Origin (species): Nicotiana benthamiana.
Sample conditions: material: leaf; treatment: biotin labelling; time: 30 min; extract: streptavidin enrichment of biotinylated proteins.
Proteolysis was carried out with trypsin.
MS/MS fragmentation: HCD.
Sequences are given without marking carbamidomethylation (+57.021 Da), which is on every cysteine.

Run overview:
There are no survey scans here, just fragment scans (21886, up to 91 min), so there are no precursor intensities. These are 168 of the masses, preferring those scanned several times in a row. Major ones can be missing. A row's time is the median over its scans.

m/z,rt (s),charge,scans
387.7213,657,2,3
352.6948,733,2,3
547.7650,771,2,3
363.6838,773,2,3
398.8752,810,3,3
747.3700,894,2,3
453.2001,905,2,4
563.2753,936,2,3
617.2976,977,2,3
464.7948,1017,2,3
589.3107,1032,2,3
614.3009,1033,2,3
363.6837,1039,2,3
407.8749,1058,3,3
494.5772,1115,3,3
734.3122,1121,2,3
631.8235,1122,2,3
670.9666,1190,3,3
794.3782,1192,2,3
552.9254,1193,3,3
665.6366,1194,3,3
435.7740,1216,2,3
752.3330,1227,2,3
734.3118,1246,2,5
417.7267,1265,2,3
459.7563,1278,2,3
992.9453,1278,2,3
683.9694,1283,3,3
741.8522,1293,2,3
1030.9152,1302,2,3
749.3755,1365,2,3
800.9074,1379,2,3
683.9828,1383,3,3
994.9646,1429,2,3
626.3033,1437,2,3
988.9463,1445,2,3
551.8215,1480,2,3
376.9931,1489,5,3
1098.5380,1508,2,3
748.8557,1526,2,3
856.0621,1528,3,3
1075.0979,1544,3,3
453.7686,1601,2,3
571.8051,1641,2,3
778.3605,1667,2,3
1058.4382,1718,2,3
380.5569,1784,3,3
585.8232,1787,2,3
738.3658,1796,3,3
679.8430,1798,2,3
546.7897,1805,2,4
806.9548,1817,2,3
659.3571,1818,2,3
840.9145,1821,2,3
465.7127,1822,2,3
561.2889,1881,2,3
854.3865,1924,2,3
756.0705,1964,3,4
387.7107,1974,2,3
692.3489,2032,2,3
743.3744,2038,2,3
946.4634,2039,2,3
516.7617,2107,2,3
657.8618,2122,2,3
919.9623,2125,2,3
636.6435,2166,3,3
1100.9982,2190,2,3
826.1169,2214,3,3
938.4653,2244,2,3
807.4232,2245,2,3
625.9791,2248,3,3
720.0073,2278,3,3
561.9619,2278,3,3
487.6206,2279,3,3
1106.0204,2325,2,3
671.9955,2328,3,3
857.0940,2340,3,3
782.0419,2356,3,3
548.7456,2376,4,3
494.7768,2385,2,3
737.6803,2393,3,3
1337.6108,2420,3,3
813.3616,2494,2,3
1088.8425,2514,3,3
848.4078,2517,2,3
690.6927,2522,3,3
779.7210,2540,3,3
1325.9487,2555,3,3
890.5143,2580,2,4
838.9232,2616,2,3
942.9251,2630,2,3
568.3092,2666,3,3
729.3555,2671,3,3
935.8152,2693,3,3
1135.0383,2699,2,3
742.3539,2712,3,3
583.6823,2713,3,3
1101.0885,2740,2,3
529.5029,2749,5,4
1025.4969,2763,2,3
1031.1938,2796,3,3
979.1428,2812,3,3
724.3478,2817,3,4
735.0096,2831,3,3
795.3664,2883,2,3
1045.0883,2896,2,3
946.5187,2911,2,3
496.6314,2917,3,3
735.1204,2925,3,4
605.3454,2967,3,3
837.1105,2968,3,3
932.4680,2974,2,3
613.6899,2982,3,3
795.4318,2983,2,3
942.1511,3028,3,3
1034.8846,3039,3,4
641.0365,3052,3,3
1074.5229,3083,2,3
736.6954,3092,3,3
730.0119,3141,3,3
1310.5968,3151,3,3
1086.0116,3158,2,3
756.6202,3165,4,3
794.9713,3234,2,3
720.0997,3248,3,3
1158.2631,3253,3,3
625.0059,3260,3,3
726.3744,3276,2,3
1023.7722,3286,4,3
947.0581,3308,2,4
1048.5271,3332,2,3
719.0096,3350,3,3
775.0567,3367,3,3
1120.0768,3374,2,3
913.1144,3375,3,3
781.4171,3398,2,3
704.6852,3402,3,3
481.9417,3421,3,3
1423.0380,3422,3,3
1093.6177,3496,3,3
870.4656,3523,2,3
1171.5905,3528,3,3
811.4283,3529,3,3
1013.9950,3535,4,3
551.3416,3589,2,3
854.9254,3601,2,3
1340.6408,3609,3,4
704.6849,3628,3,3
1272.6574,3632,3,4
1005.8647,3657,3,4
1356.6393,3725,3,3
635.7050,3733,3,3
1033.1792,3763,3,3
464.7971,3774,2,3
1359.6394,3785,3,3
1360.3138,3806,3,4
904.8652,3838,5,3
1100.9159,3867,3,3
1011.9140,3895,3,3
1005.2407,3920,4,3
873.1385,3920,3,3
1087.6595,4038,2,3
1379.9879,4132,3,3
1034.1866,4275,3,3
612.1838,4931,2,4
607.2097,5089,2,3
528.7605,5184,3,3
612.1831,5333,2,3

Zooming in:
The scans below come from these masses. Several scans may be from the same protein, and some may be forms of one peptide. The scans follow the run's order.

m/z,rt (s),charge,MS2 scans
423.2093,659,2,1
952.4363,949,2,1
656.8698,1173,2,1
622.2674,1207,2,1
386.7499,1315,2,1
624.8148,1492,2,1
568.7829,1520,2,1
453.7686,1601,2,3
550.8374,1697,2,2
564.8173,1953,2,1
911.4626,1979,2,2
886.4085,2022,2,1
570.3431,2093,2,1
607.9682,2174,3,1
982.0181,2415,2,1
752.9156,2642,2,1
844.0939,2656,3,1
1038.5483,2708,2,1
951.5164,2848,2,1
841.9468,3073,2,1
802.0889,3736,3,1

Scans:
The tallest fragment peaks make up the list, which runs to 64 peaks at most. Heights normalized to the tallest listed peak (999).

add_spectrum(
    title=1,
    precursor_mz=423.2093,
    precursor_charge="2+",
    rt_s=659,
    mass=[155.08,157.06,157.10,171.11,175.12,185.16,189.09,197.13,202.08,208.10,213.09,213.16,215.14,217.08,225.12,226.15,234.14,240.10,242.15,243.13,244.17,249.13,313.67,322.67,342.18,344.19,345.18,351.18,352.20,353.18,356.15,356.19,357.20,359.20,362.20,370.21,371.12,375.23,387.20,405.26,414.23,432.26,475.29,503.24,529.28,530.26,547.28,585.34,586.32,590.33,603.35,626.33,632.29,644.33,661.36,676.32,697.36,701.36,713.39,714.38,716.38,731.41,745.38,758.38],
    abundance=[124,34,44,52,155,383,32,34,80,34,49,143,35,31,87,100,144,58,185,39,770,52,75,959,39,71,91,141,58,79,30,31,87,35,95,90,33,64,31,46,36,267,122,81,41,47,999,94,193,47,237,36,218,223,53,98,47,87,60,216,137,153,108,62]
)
Matched peaks: 175.12 y1+, 202.08 b3+, 313.67 y6-H2O++, 322.67 y6++, 342.18 y7-H2O++, 351.18 y7++, 375.23 y3+, 432.26 y4+, 547.28 y5+, 626.33 y6-H2O+, 644.33 y6+, 701.36 y7+, 758.38 y8+
Best hit: SGGPN(+0.98)GSIR
Estimated probability: 99%
Source protein: Thylakoid lumenal 29 kDa protein, chloroplastic isoform X1 (LOC107795195, A0AC58SBU1, Nicotiana tabacum)

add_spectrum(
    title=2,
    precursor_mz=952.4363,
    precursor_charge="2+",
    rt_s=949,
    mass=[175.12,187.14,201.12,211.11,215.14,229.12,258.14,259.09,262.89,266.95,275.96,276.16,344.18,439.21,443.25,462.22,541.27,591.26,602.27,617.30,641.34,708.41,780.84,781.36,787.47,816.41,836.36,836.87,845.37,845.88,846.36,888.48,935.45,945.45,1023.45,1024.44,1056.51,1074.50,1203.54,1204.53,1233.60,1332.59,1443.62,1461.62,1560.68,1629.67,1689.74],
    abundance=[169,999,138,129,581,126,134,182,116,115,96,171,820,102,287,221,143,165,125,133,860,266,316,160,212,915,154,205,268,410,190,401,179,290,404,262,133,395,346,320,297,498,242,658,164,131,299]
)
Matched peaks: 187.14 a2+, 201.12 int(EV-CO), 211.11 int(EV-H2O), 215.14 b2+, 229.12 int(EV), 258.14 y2-H2O+, 259.09 int(EE), 276.16 y2+, 344.18 b3+, 443.25 b4+, 462.22 y4+, 591.26 y5+, 602.27 y10++, 780.84 y13++, 816.41 y7+, 836.36 y14-H2O++, 836.87 y14-NH3++, 845.37 y14++, 845.88 y14++ isotope, 945.45 y8+, 1074.50 y9+, 1203.54 y10+, 1332.59 y11+, 1443.62 y12-H2O+, 1461.62 y12+, 1560.68 y13+, 1689.74 y14+
Best hit: TIEVEEEEEPKEGEEK
Estimated probability: 99%
Source protein: Heat shock protein 81-1-like (LOC104218452, A0A1U7VZ16, Nicotiana sylvestris)

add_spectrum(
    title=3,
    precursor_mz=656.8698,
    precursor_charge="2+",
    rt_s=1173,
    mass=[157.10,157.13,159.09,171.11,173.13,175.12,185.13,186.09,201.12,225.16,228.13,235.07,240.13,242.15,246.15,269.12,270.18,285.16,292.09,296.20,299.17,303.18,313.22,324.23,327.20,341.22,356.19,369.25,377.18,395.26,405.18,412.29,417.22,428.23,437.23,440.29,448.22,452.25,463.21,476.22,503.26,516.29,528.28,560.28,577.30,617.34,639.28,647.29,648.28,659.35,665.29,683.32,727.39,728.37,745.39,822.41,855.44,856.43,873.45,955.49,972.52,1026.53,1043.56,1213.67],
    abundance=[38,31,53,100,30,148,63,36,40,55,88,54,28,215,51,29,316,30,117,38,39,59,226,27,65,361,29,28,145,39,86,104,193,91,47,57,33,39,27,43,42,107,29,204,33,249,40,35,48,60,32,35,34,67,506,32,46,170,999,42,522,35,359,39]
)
Matched peaks: 157.10 b2+, 157.13 int(LA-CO), 171.11 int(GL), 173.13 int(TV-CO), 175.12 y1+, 185.13 int(LA), 201.12 int(TV), 228.13 int(VQ), 242.15 int(GLA), 270.18 b3+, 299.17 int(AVQ), 303.18 y2+, 313.22 a4+, 341.22 b4+, 356.19 int(VQQ), 412.29 a5+, 417.22 y3+, 428.23 y7-H2O++, 437.23 y7++, 440.29 b5+, 516.29 y4+, 617.34 y5+, 727.39 y6-H2O+, 728.37 y6-NH3+, 745.39 y6+, 855.44 y7-H2O+, 856.43 y7-NH3+, 873.45 y7+, 955.49 y8-NH3+, 972.52 y8+, 1026.53 y9-NH3+, 1043.56 y9+, 1213.67 y11+
Best hit: VGLAVQQTVNQR
Estimated probability: 99%
Source protein: aldehyde dehydrogenase (NAD(+)) (LOC104236891, A0A1U7XQP3, Nicotiana sylvestris)

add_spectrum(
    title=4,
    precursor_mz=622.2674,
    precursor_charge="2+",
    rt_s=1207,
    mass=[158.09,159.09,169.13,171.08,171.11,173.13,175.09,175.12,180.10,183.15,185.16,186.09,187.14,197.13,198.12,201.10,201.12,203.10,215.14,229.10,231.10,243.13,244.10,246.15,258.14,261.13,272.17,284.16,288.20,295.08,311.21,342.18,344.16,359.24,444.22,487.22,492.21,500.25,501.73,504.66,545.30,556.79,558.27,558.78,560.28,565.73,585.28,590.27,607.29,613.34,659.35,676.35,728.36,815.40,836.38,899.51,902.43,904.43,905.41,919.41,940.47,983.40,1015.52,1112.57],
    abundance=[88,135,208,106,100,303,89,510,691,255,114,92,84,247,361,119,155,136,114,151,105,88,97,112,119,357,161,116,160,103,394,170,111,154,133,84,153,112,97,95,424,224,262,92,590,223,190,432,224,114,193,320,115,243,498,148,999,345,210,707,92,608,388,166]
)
Matched peaks: 158.09 y1-NH3+, 175.12 y1+, 197.13 b2-CH4SO+, 261.13 b2+, 288.20 y2+, 359.24 y3+, 492.21 y8++, 545.30 y5+, 565.73 y9++, 590.27 precursor-CH4SO++, 676.35 y6+, 836.38 y7+, 919.41 y8-CH4SO+, 983.40 y8+
Best hit: LM(+15.99)M(+15.99)CMGEAIR
Estimated probability: 99%
Source protein: Sedoheptulose-1,7-bisphosphatase, chloroplastic (LOC104226404, A0A1U7WHF7, Nicotiana sylvestris)

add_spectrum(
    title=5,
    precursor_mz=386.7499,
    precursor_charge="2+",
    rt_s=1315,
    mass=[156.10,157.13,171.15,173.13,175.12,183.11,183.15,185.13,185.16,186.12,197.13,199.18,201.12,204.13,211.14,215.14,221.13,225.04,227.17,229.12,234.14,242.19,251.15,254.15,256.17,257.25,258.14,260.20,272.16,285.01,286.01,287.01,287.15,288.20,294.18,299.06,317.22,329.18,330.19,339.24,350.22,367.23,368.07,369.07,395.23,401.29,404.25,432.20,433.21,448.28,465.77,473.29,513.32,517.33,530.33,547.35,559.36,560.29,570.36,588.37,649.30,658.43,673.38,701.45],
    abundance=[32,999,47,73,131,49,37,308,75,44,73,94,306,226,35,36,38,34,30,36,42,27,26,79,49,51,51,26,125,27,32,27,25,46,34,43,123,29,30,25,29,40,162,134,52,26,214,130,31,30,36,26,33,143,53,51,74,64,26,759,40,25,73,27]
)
Matched peaks: 157.13 a2+, 173.13 int(LS-CO), 183.11 int(LS-H2O), 185.13 b2+, 186.12 y2-H2O+, 201.12 int(LS), 204.13 y2+, 254.15 int(ALS-H2O), 256.17 b3+, 258.14 int(SLG), 272.16 int(ALS), 317.22 y3+, 404.25 y4+, 517.33 y5+, 570.36 y6-H2O+, 588.37 y6+, 701.45 y7+
Best hit: AIALSLGK
Estimated probability: 99%
Source protein: 3-oxoacyl-[acyl-carrier-protein] reductase (LOC104239160, A0A1U7XIY3, Nicotiana sylvestris)

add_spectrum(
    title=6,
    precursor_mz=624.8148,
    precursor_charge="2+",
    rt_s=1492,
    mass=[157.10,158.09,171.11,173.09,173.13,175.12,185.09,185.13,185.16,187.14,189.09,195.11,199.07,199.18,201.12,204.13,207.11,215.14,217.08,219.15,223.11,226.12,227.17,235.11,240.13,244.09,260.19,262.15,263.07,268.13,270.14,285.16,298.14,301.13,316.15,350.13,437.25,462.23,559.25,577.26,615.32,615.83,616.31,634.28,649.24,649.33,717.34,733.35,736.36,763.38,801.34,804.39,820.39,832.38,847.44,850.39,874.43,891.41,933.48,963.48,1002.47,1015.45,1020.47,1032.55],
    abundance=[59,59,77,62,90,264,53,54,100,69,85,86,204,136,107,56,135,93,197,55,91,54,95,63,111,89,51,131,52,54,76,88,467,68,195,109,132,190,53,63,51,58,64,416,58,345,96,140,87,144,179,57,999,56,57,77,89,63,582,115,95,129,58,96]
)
Matched peaks: 158.09 y1-NH3+, 171.11 int(LG), 173.13 int(TV-CO), 175.12 y1+, 189.09 a2+, 199.07 b2-H2O+, 201.12 int(TV), 217.08 b2+, 285.16 int(LGN), 298.14 b3-H2O+, 316.15 b3+, 437.25 y3+, 616.31 precursor-NH3++, 649.33 y5+, 763.38 y6+, 820.39 y7+, 933.48 y8+, 1032.55 y9+
Best hit: DTVLGNPDVYR
Estimated probability: 99%
Source protein: Uncharacterized protein LOC104229847 isoform X1 (LOC104229847, A0A1U7WQK8, Nicotiana sylvestris)

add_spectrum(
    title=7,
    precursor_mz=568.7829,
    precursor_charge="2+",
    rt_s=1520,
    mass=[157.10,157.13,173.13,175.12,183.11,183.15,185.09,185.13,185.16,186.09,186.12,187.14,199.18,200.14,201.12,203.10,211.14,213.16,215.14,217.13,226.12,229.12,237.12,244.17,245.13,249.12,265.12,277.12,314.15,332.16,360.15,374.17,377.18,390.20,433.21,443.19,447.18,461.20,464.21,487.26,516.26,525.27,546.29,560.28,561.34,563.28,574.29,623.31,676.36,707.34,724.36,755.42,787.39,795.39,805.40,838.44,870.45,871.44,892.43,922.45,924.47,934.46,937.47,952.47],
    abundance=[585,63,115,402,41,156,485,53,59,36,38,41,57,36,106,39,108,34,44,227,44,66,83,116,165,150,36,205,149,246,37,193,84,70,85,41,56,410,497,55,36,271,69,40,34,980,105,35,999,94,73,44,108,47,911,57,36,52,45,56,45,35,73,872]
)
Matched peaks: 157.10 a2+, 175.12 y1+, 185.09 b2+, 185.16 int(IV-CO), 213.16 int(IV), 217.13 int(PF-CO), 245.13 int(PF), 249.12 int(FE-CO), 277.12 int(FE), 314.15 b3-H2O+, 332.16 b3+, 360.15 y3-NH3+, 374.17 int(PFE), 377.18 y3+, 390.20 int(FEI), 433.21 a4+, 443.19 b4-H2O+, 447.18 y4-NH3+, 461.20 b4+, 464.21 y4+, 487.26 int(PFEI), 516.26 y9-H2O++, 525.27 y9++, 546.29 a5+, 563.28 y5+, 574.29 b5+, 676.36 y6+, 787.39 y7-H2O+, 805.40 y7+, 934.46 y8-H2O+, 952.47 y8+
Best hit: SPFEIVSSDR
Estimated probability: 99%
Source protein: Thioredoxin reductase (LOC104218868, A0A1U7W0E9, Nicotiana sylvestris)

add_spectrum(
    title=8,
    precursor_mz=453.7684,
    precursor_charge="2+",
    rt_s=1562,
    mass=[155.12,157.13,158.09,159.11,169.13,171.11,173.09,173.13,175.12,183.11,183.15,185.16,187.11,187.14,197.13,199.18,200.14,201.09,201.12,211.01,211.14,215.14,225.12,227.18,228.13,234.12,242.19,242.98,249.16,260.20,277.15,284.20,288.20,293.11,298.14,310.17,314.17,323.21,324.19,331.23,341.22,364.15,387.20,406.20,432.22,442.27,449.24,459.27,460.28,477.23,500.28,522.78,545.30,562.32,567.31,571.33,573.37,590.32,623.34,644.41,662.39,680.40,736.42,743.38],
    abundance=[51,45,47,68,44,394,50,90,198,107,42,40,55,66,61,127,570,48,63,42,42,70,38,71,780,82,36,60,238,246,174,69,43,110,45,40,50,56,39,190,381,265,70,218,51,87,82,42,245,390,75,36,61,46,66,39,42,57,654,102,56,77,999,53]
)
Matched peaks: 171.11 b2+, 242.19 y2-H2O+, 260.20 y2+, 284.20 b3+, 314.17 int(EAI), 331.23 y3+, 364.15 int(YEA), 406.20 int(LYE), 442.27 y4-H2O+, 460.28 y4+, 477.23 int(LYEA), 623.34 y5+, 736.42 y6+
Best hit: GILYEAIK
Estimated probability: 99%
Source protein: Thylakoid lumenal 29 kDa protein, chloroplastic isoform X1 (LOC107795195, A0AC58SBU1, Nicotiana tabacum)

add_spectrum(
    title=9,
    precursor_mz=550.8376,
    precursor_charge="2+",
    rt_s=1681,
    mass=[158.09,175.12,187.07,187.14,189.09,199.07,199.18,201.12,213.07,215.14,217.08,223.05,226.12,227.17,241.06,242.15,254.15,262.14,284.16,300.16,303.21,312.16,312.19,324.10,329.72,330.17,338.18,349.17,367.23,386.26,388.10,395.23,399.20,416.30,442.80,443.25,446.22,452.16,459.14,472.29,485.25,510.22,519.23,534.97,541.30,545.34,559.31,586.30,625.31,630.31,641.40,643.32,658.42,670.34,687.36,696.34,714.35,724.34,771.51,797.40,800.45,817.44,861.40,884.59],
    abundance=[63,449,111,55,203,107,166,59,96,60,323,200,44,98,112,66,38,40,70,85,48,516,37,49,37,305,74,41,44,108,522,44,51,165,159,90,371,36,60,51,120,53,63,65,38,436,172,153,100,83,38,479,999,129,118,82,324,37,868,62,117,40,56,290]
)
Matched peaks: 189.09 a2+, 199.07 b2-H2O+, 199.18 int(LI-CO), 201.12 int(SL), 217.08 b2+, 227.17 int(LI), 303.21 y2+, 312.16 b3-H2O+, 329.72 y5++, 330.17 b3+, 386.26 y6++, 416.30 y3+, 442.80 y7++, 443.25 b4+, 545.34 y4+, 641.40 y5-NH3+, 658.42 y5+, 771.51 y6+, 884.59 y7+
Best hit: ESLILELRK
Estimated probability: 75%
Other candidates: anything else [25%]

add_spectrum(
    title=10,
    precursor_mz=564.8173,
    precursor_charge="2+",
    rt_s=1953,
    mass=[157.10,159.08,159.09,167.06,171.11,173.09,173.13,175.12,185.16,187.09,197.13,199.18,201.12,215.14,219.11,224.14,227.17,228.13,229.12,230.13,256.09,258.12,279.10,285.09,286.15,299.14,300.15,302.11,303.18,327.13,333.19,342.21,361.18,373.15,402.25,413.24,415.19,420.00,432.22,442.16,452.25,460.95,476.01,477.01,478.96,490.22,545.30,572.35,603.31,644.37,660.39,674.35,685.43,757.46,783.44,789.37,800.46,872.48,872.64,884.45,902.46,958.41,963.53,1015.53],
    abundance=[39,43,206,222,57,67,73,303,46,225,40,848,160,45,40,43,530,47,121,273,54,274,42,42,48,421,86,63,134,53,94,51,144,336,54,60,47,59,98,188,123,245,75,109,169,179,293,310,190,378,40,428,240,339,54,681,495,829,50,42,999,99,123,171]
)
Matched peaks: 175.12 y1+, 199.18 a2+, 227.17 b2+, 286.15 y2-H2O+, 361.18 y3+, 413.24 int(LLDA), 490.22 y4+, 603.31 y5+, 674.35 y6+, 789.37 y7+, 884.45 y8-H2O+, 902.46 y8+, 1015.53 y9+
Best hit: LLLDAIEGER
Estimated probability: 99%
Source protein: Glucose-6-phosphate 1-dehydrogenase, chloroplastic (Q43793, Nicotiana tabacum)
Probable second peptide in the scan: AWDLVIEQR, charge 2, m/z 565.30; its peaks: 258.12 b2+, 303.18 y2+, 373.15 b3+, 432.22 y3+, 545.30 y4+, 644.37 y5+, 757.46 y6+, 872.48 y7+

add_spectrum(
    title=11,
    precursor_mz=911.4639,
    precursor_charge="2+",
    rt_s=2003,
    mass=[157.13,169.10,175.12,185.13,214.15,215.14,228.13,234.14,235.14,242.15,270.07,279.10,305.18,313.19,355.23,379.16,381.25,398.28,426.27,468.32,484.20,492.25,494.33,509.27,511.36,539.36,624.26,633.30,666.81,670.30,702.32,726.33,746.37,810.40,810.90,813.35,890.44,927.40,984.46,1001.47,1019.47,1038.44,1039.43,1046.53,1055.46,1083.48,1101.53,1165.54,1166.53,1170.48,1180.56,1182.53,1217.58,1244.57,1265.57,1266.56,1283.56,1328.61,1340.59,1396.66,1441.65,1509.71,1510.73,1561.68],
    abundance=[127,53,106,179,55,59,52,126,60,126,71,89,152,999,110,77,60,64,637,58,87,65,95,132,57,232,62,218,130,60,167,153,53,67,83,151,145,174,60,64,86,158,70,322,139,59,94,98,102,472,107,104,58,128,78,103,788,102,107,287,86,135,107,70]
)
Matched peaks: 157.13 a2+, 185.13 b2+, 214.15 int(IQ-CO), 234.14 y2+, 242.15 int(IQ), 305.18 y3+, 313.19 b3+, 355.23 int(IQL), 398.28 a4+, 426.27 b4+, 492.25 y5-NH3+, 509.27 y5+, 511.36 a5+, 539.36 b5+, 726.33 y7+, 746.37 y14-H2O++, 810.40 y15-H2O++, 810.90 y15-NH3++, 813.35 y8+, 927.40 y9+, 1038.44 y10-NH3+, 1055.46 y10+, 1170.48 y11+, 1265.57 y12-H2O+, 1266.56 y12-NH3+, 1283.56 y12+, 1396.66 y13+, 1509.71 y14+
Best hit: AIQLILDQNSGCGFASK
Estimated probability: 99%
Source protein: Xyloglucan endotransglucosylase/hydrolase (LOC104239360, A0A1U7XZ87, Nicotiana sylvestris)

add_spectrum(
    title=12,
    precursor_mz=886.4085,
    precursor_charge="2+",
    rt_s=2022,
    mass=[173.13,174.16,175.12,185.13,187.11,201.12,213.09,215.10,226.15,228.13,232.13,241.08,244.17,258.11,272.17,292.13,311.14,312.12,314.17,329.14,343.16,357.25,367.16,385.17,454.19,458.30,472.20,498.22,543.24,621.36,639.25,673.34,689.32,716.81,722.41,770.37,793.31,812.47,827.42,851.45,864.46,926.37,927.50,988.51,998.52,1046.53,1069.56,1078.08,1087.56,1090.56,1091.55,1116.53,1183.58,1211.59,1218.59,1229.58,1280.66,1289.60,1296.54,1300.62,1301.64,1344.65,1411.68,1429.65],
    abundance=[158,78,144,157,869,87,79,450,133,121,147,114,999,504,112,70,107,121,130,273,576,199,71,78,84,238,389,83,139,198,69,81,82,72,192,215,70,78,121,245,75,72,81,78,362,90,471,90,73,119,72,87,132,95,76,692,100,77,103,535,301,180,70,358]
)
Matched peaks: 187.11 a2+, 215.10 b2+, 226.15 y2-H2O+, 228.13 int(VQ), 244.17 y2+, 258.11 int(QE), 311.14 int(QEA-H2O), 329.14 int(QEA), 343.16 b3+, 357.25 y3+, 454.19 b4-H2O+, 458.30 y4+, 472.20 b4+, 543.24 b5+, 621.36 y5+, 722.41 y6+, 770.37 y13-H2O++, 851.45 y7+, 998.52 y8+, 1069.56 y9+, 1211.59 y10-H2O+, 1229.58 y10+, 1300.62 y11+, 1411.68 y12-H2O+, 1429.65 y12+
Best hit: DVQEACAFETYTLPK
Estimated probability: 90%
Source protein: 40S ribosomal protein S26 (LOC104223203, A0A1U7W6Q8, Nicotiana sylvestris)

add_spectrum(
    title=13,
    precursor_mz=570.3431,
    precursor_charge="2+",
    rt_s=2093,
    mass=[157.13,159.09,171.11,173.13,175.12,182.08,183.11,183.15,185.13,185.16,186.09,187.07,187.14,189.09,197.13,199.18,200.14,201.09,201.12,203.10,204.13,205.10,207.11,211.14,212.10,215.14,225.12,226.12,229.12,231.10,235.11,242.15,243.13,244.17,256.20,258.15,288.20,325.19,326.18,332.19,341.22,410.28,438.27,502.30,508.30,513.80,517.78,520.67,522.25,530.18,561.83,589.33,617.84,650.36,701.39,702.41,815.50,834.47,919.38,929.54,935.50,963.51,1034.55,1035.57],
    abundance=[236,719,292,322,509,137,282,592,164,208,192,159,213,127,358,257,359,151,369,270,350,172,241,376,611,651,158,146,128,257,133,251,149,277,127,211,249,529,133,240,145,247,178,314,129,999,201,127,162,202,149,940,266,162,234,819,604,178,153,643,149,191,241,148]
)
Matched peaks: 183.15 a2+, 204.13 y2+, 211.14 b2+, 258.15 int(LSG), 325.19 b3+, 332.19 y3+, 341.22 int(NLL), 410.28 a4+, 438.27 b4+, 502.30 y5+, 513.80 y10++, 561.83 precursor-NH3++, 589.33 y6+, 702.41 y7+, 815.50 y8+, 929.54 y9+
Best hit: LPNLLSGLQGK
Estimated probability: 99%
Source protein: dynamin GTPase (LOC104223654, A0A1U7W067, Nicotiana sylvestris)

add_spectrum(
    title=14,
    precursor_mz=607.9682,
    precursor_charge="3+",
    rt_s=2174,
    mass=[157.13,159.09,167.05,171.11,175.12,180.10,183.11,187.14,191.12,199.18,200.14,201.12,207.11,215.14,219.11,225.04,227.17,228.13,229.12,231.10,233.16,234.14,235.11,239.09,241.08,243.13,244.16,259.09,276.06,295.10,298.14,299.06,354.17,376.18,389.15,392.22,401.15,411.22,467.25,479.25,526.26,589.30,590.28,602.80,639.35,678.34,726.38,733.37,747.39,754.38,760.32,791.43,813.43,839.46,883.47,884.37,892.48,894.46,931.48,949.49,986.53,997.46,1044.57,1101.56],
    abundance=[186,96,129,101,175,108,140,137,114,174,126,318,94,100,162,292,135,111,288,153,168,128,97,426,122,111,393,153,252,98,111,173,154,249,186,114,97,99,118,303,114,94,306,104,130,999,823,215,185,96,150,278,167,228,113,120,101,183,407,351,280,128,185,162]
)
Matched peaks: 231.10 a2+, 234.14 y2+, 241.08 b2-H2O+, 259.09 b2+, 354.17 b3-H2O+, 389.15 int(IDC), 392.22 y4+, 467.25 b4-H2O+, 479.25 y5+, 589.30 y6-H2O+, 590.28 y6-NH3+, 602.80 y12-H2O++, 678.34 y7+, 760.32 b6+, 791.43 y8+, 892.48 y9+, 931.48 y10-H2O+, 949.49 y10+, 1044.57 y11-H2O+
Best hit: EELIDCLGTIAQSGTSK
Estimated probability: 99%
Source protein: Heat shock protein 81-1-like (LOC104218452, A0A1U7VZ16, Nicotiana sylvestris)

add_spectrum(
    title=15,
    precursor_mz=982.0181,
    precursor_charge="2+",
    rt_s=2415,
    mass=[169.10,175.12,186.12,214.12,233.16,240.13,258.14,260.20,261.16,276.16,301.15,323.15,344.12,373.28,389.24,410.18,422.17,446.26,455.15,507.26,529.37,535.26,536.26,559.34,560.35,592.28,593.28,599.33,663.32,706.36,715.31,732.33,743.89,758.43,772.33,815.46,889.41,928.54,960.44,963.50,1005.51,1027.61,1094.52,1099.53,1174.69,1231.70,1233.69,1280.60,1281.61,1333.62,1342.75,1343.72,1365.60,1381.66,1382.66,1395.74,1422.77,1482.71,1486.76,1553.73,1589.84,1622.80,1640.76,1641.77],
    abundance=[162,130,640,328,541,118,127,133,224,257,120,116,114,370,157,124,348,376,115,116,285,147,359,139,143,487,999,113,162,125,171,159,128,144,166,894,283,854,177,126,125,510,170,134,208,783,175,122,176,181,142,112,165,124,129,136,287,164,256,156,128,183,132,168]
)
Matched peaks: 233.16 a2+, 260.20 y2+, 261.16 b2+, 344.12 int(NDN), 373.28 y3+, 529.37 y5+, 715.31 b6-NH3+, 732.33 b6+, 772.33 b7-NH3+, 815.46 y8+, 928.54 y9+, 1027.61 y10+, 1231.70 y12+
Best hit: FINDNQGFVLGNDGVLLK
Estimated probability: 99%
Source protein: Photosystem II stability/assembly factor (LOC104218441, A0A1U7VZ06, Nicotiana sylvestris)

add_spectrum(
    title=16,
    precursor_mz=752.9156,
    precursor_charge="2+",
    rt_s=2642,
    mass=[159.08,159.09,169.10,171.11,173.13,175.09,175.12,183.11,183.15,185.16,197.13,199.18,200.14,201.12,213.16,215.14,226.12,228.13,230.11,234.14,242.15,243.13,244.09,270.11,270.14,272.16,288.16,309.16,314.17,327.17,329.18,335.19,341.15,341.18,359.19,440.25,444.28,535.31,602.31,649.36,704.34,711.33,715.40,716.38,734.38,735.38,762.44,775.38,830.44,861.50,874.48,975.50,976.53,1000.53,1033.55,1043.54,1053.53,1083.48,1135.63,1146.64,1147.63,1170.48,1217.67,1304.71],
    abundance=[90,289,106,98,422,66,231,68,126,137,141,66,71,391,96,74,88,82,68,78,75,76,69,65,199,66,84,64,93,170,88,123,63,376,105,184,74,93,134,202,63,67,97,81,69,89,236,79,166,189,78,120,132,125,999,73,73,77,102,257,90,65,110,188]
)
Matched peaks: 159.08 int(SA), 171.11 int(LG), 173.13 a2+, 183.11 b2-H2O+, 185.16 int(VL-CO), 197.13 int(LT-H2O), 200.14 int(LN-CO), 201.12 b2+, 213.16 int(VL), 215.14 int(LT), 228.13 int(LN), 234.14 y2+, 242.15 int(ALG), 270.14 b3-H2O+, 272.16 int(LSA), 288.16 b3+, 329.18 int(SALG), 335.19 y3+, 341.18 b4-H2O+, 359.19 b4+, 535.31 y5+, 649.36 y6+, 762.44 y7+, 861.50 y8+, 976.53 y9+, 1033.55 y10+, 1146.64 y11+, 1217.67 y12+, 1304.71 y13+
Best hit: SLSALGDVLNSLTSK
Estimated probability: 99%
Source protein: Kinesin-like protein KCA2 (LOC104232399, A0A1U7WVG1, Nicotiana sylvestris)

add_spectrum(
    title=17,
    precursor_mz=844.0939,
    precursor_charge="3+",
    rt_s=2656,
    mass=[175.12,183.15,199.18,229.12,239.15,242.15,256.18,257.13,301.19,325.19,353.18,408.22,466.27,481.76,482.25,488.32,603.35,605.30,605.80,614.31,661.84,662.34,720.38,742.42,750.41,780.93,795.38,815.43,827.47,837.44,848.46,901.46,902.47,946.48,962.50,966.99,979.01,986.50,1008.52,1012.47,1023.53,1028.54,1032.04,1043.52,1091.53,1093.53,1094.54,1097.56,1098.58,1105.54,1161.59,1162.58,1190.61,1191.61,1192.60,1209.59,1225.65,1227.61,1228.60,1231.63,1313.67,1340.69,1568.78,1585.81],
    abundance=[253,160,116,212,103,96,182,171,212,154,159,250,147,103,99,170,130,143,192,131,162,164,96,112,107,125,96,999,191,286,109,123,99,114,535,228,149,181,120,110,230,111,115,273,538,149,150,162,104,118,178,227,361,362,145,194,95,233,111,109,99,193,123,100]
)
Matched peaks: 175.12 y1+, 229.12 int(VE), 239.15 b2-NH3+, 256.18 b2+, 408.22 y7++, 481.76 y8++, 488.32 y4+, 603.35 y5+, 605.30 b11-H2O++, 605.80 b11-NH3++, 614.31 b11++, 661.84 b12-H2O++, 662.34 b12-NH3++, 720.38 b13++, 742.42 b6+, 815.43 y7+, 962.50 y8+, 986.50 b8+, 1043.52 b9+, 1091.53 y9+, 1190.61 y10+, 1191.61 y10+ isotope, 1209.59 b11-H2O+, 1227.61 b11+, 1340.69 b12+, 1568.78 b14+
Best hit: VRPLFEDEGPSIVEFPDDVTLR
Estimated probability: 90%
Source protein: Kinesin-like protein KCA2 (LOC104232399, A0A1U7WVG1, Nicotiana sylvestris)

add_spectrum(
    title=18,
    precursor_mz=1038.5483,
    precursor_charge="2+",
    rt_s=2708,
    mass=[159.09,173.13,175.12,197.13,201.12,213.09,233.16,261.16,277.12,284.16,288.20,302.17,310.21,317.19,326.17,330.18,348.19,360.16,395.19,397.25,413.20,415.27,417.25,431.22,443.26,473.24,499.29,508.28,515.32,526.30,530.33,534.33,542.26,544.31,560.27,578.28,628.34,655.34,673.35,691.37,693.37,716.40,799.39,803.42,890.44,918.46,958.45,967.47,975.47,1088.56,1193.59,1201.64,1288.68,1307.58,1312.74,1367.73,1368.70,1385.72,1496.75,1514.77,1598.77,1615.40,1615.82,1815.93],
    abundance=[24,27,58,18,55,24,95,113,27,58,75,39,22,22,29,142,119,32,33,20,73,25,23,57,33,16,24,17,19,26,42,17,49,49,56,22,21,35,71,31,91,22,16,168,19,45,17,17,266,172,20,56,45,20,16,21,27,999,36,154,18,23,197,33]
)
Matched peaks: 173.13 int(LS-CO), 175.12 y1+, 201.12 int(LS), 233.16 a2+, 261.16 b2+, 284.16 int(SLT-H2O), 288.20 y2+, 302.17 int(SLT), 330.18 b3-H2O+, 348.19 b3+, 417.25 y3+, 443.26 b4-H2O+, 530.33 y4+, 544.31 b5-H2O+, 673.35 b6-H2O+, 691.37 b6+, 693.37 y13++, 716.40 y6+, 803.42 y7+, 918.46 y8+, 958.45 y9-NH3+, 975.47 y9+, 1088.56 y10+, 1201.64 y11+, 1288.68 y12+, 1368.70 y13-NH3+, 1385.72 y13+, 1496.75 y14-H2O+, 1514.77 y14+, 1598.77 y15-NH3+, 1615.82 y15+, 1815.93 y17+
Best hit: FLSLTEPSLLGDSGELEIR
Estimated probability: 99%
Source protein: Heat shock protein 81-1-like (LOC104218452, A0A1U7VZ16, Nicotiana sylvestris)

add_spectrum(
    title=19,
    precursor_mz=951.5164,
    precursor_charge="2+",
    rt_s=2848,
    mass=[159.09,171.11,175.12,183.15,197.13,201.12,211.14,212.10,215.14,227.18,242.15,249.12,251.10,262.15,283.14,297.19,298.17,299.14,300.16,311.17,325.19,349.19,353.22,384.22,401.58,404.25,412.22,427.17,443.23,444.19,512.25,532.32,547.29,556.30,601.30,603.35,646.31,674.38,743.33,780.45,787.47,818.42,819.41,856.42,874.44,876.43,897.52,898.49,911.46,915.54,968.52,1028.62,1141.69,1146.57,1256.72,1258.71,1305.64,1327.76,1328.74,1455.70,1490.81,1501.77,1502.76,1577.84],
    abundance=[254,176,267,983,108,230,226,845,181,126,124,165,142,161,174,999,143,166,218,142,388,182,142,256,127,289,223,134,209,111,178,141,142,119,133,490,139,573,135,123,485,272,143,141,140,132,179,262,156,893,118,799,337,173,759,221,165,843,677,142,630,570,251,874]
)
Matched peaks: 171.11 int(AV), 183.15 int(PI-CO), 201.12 int(IS), 211.14 int(PI), 212.10 b3+, 227.18 int(LI), 242.15 int(IQ), 251.10 int(SY), 297.19 a4+, 298.17 int(PIS), 300.16 int(ADL), 325.19 b4+, 384.22 a5+, 404.25 y4+, 412.22 b5+, 532.32 y5+, 603.35 y6+, 646.31 b7+, 674.38 y7+, 743.33 b8-H2O+, 787.47 y8+, 856.42 b9-H2O+, 874.44 b9+, 897.52 y9-H2O+, 898.49 y9-NH3+, 915.54 y9+, 1028.62 y10+, 1141.69 y11+, 1256.72 y12+, 1327.76 y13+, 1490.81 y14+, 1577.84 y15+
Best hit: GGPISYADLIQLAAQSAVK
Estimated probability: 99%
Source protein: Thylakoid lumenal 29 kDa protein, chloroplastic isoform X1 (LOC107795195, A0AC58SBU1, Nicotiana tabacum)

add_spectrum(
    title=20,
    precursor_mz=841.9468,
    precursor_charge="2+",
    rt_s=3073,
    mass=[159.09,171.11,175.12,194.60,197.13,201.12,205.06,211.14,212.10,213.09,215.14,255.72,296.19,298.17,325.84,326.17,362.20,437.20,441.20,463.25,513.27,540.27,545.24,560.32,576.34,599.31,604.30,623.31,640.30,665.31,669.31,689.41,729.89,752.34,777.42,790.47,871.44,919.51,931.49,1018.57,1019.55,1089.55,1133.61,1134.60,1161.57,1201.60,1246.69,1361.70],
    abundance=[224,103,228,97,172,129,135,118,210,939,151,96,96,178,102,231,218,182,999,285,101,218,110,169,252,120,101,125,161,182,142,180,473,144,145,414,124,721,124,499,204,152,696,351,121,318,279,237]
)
Matched peaks: 197.13 a2+, 211.14 int(IP), 213.09 int(PD), 215.14 int(TI), 326.17 int(IPD), 362.20 y3+, 437.20 b4+, 441.20 int(PDLD), 463.25 y4+, 540.27 int(PDLDV), 576.34 y5+, 665.31 b6+, 669.31 int(PDLDVE), 689.41 y6+, 729.89 y13++, 777.42 y14-H2O++, 790.47 y7+, 919.51 y8+, 1018.57 y9+, 1089.55 b10-H2O+, 1133.61 y10+, 1246.69 y11+, 1361.70 y12+
Best hit: (-17.03)-QIPDLDVETILTQSK
Estimated probability: 99%
Source protein: 2-carboxy-D-arabinitol-1-phosphatase (LOC107798841, A0A1S4AKX3, Nicotiana tabacum)

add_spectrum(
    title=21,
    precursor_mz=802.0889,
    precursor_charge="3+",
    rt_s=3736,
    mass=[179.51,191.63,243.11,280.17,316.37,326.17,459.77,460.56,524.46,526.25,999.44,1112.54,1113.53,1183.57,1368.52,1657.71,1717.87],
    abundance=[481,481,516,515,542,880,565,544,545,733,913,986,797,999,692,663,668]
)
Matched peaks: 326.17 int(PDI), 526.25 y4+, 999.44 y8+, 1112.54 y9+, 1183.57 y10+
Best hit: GNPDIVPSILTLALNDIMTYDK picked at isotope +1
Estimated probability: 60%
Other candidates: anything else [40%]
Source protein: Thylakoid lumenal 29 kDa protein, chloroplastic isoform X1 (LOC107795195, A0AC58SBU1, Nicotiana tabacum), if the peptide is right

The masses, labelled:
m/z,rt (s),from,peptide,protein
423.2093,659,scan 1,SGGPN(+0.98)GSIR,"Thylakoid lumenal 29 kDa protein, chloroplastic isoform X1 (A0AC58SBU1)"
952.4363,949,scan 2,TIEVEEEEEPKEGEEK,Heat shock protein 81-1-like (A0A1U7VZ16)
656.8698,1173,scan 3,VGLAVQQTVNQR,aldehyde dehydrogenase (NAD(+)) (A0A1U7XQP3)
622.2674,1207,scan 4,LM(+15.99)M(+15.99)CMGEAIR,"Sedoheptulose-1,7-bisphosphatase, chloroplastic (A0A1U7WHF7)"
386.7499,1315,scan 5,AIALSLGK,3-oxoacyl-[acyl-carrier-protein] reductase (A0A1U7XIY3)
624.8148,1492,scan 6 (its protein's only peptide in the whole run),DTVLGNPDVYR,Uncharacterized protein LOC104229847 isoform X1 (A0A1U7WQK8) (rests on one peptide)
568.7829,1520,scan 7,SPFEIVSSDR,Thioredoxin reductase (A0A1U7W0E9)
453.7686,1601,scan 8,GILYEAIK,"Thylakoid lumenal 29 kDa protein, chloroplastic isoform X1 (A0AC58SBU1)"
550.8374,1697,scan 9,ESLILELRK (uncertain),-
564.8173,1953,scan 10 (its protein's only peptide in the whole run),LLLDAIEGER,"Glucose-6-phosphate 1-dehydrogenase, chloroplastic (Q43793) (rests on one peptide)"
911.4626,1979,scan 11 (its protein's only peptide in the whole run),AIQLILDQNSGCGFASK,Xyloglucan endotransglucosylase/hydrolase (A0A1U7XZ87) (rests on one peptide)
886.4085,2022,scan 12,DVQEACAFETYTLPK,40S ribosomal protein S26 (A0A1U7W6Q8)
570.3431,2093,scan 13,LPNLLSGLQGK,dynamin GTPase (A0A1U7W067)
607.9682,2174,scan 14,EELIDCLGTIAQSGTSK,Heat shock protein 81-1-like (A0A1U7VZ16)
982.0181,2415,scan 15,FINDNQGFVLGNDGVLLK,Photosystem II stability/assembly factor (A0A1U7VZ06)
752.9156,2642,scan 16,SLSALGDVLNSLTSK,Kinesin-like protein KCA2 (A0A1U7WVG1)
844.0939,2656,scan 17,VRPLFEDEGPSIVEFPDDVTLR,Kinesin-like protein KCA2 (A0A1U7WVG1)
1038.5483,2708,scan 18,FLSLTEPSLLGDSGELEIR,Heat shock protein 81-1-like (A0A1U7VZ16)
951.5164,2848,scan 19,GGPISYADLIQLAAQSAVK,"Thylakoid lumenal 29 kDa protein, chloroplastic isoform X1 (A0AC58SBU1)"
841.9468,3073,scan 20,(-17.03)-QIPDLDVETILTQSK,2-carboxy-D-arabinitol-1-phosphatase (A0A1S4AKX3)
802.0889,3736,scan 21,GNPDIVPSILTLALNDIMTYDK picked at isotope +1 (uncertain),"Thylakoid lumenal 29 kDa protein, chloroplastic isoform X1 (A0AC58SBU1), if the peptide is right"

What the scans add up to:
- Scans 1, 8 and 19: 3 peptides of Thylakoid lumenal 29 kDa protein, chloroplastic isoform X1 (LOC107795195, A0AC58SBU1, Nicotiana tabacum). These scans cover residues 97-104, 130-138 and 171-189 of its 346 residues. Scan 21 may belong here too.
- Scans 2, 14 and 18: 3 peptides of Heat shock protein 81-1-like (LOC104218452, A0A1U7VZ16, Nicotiana sylvestris). These scans cover residues 129-147, 169-185 and 304-319 of its 798 residues.
- Scans 16 and 17: 2 peptides of Kinesin-like protein KCA2 (LOC104232399, A0A1U7WVG1, Nicotiana sylvestris). These scans cover residues 156-177 and 394-408 of its 1299 residues.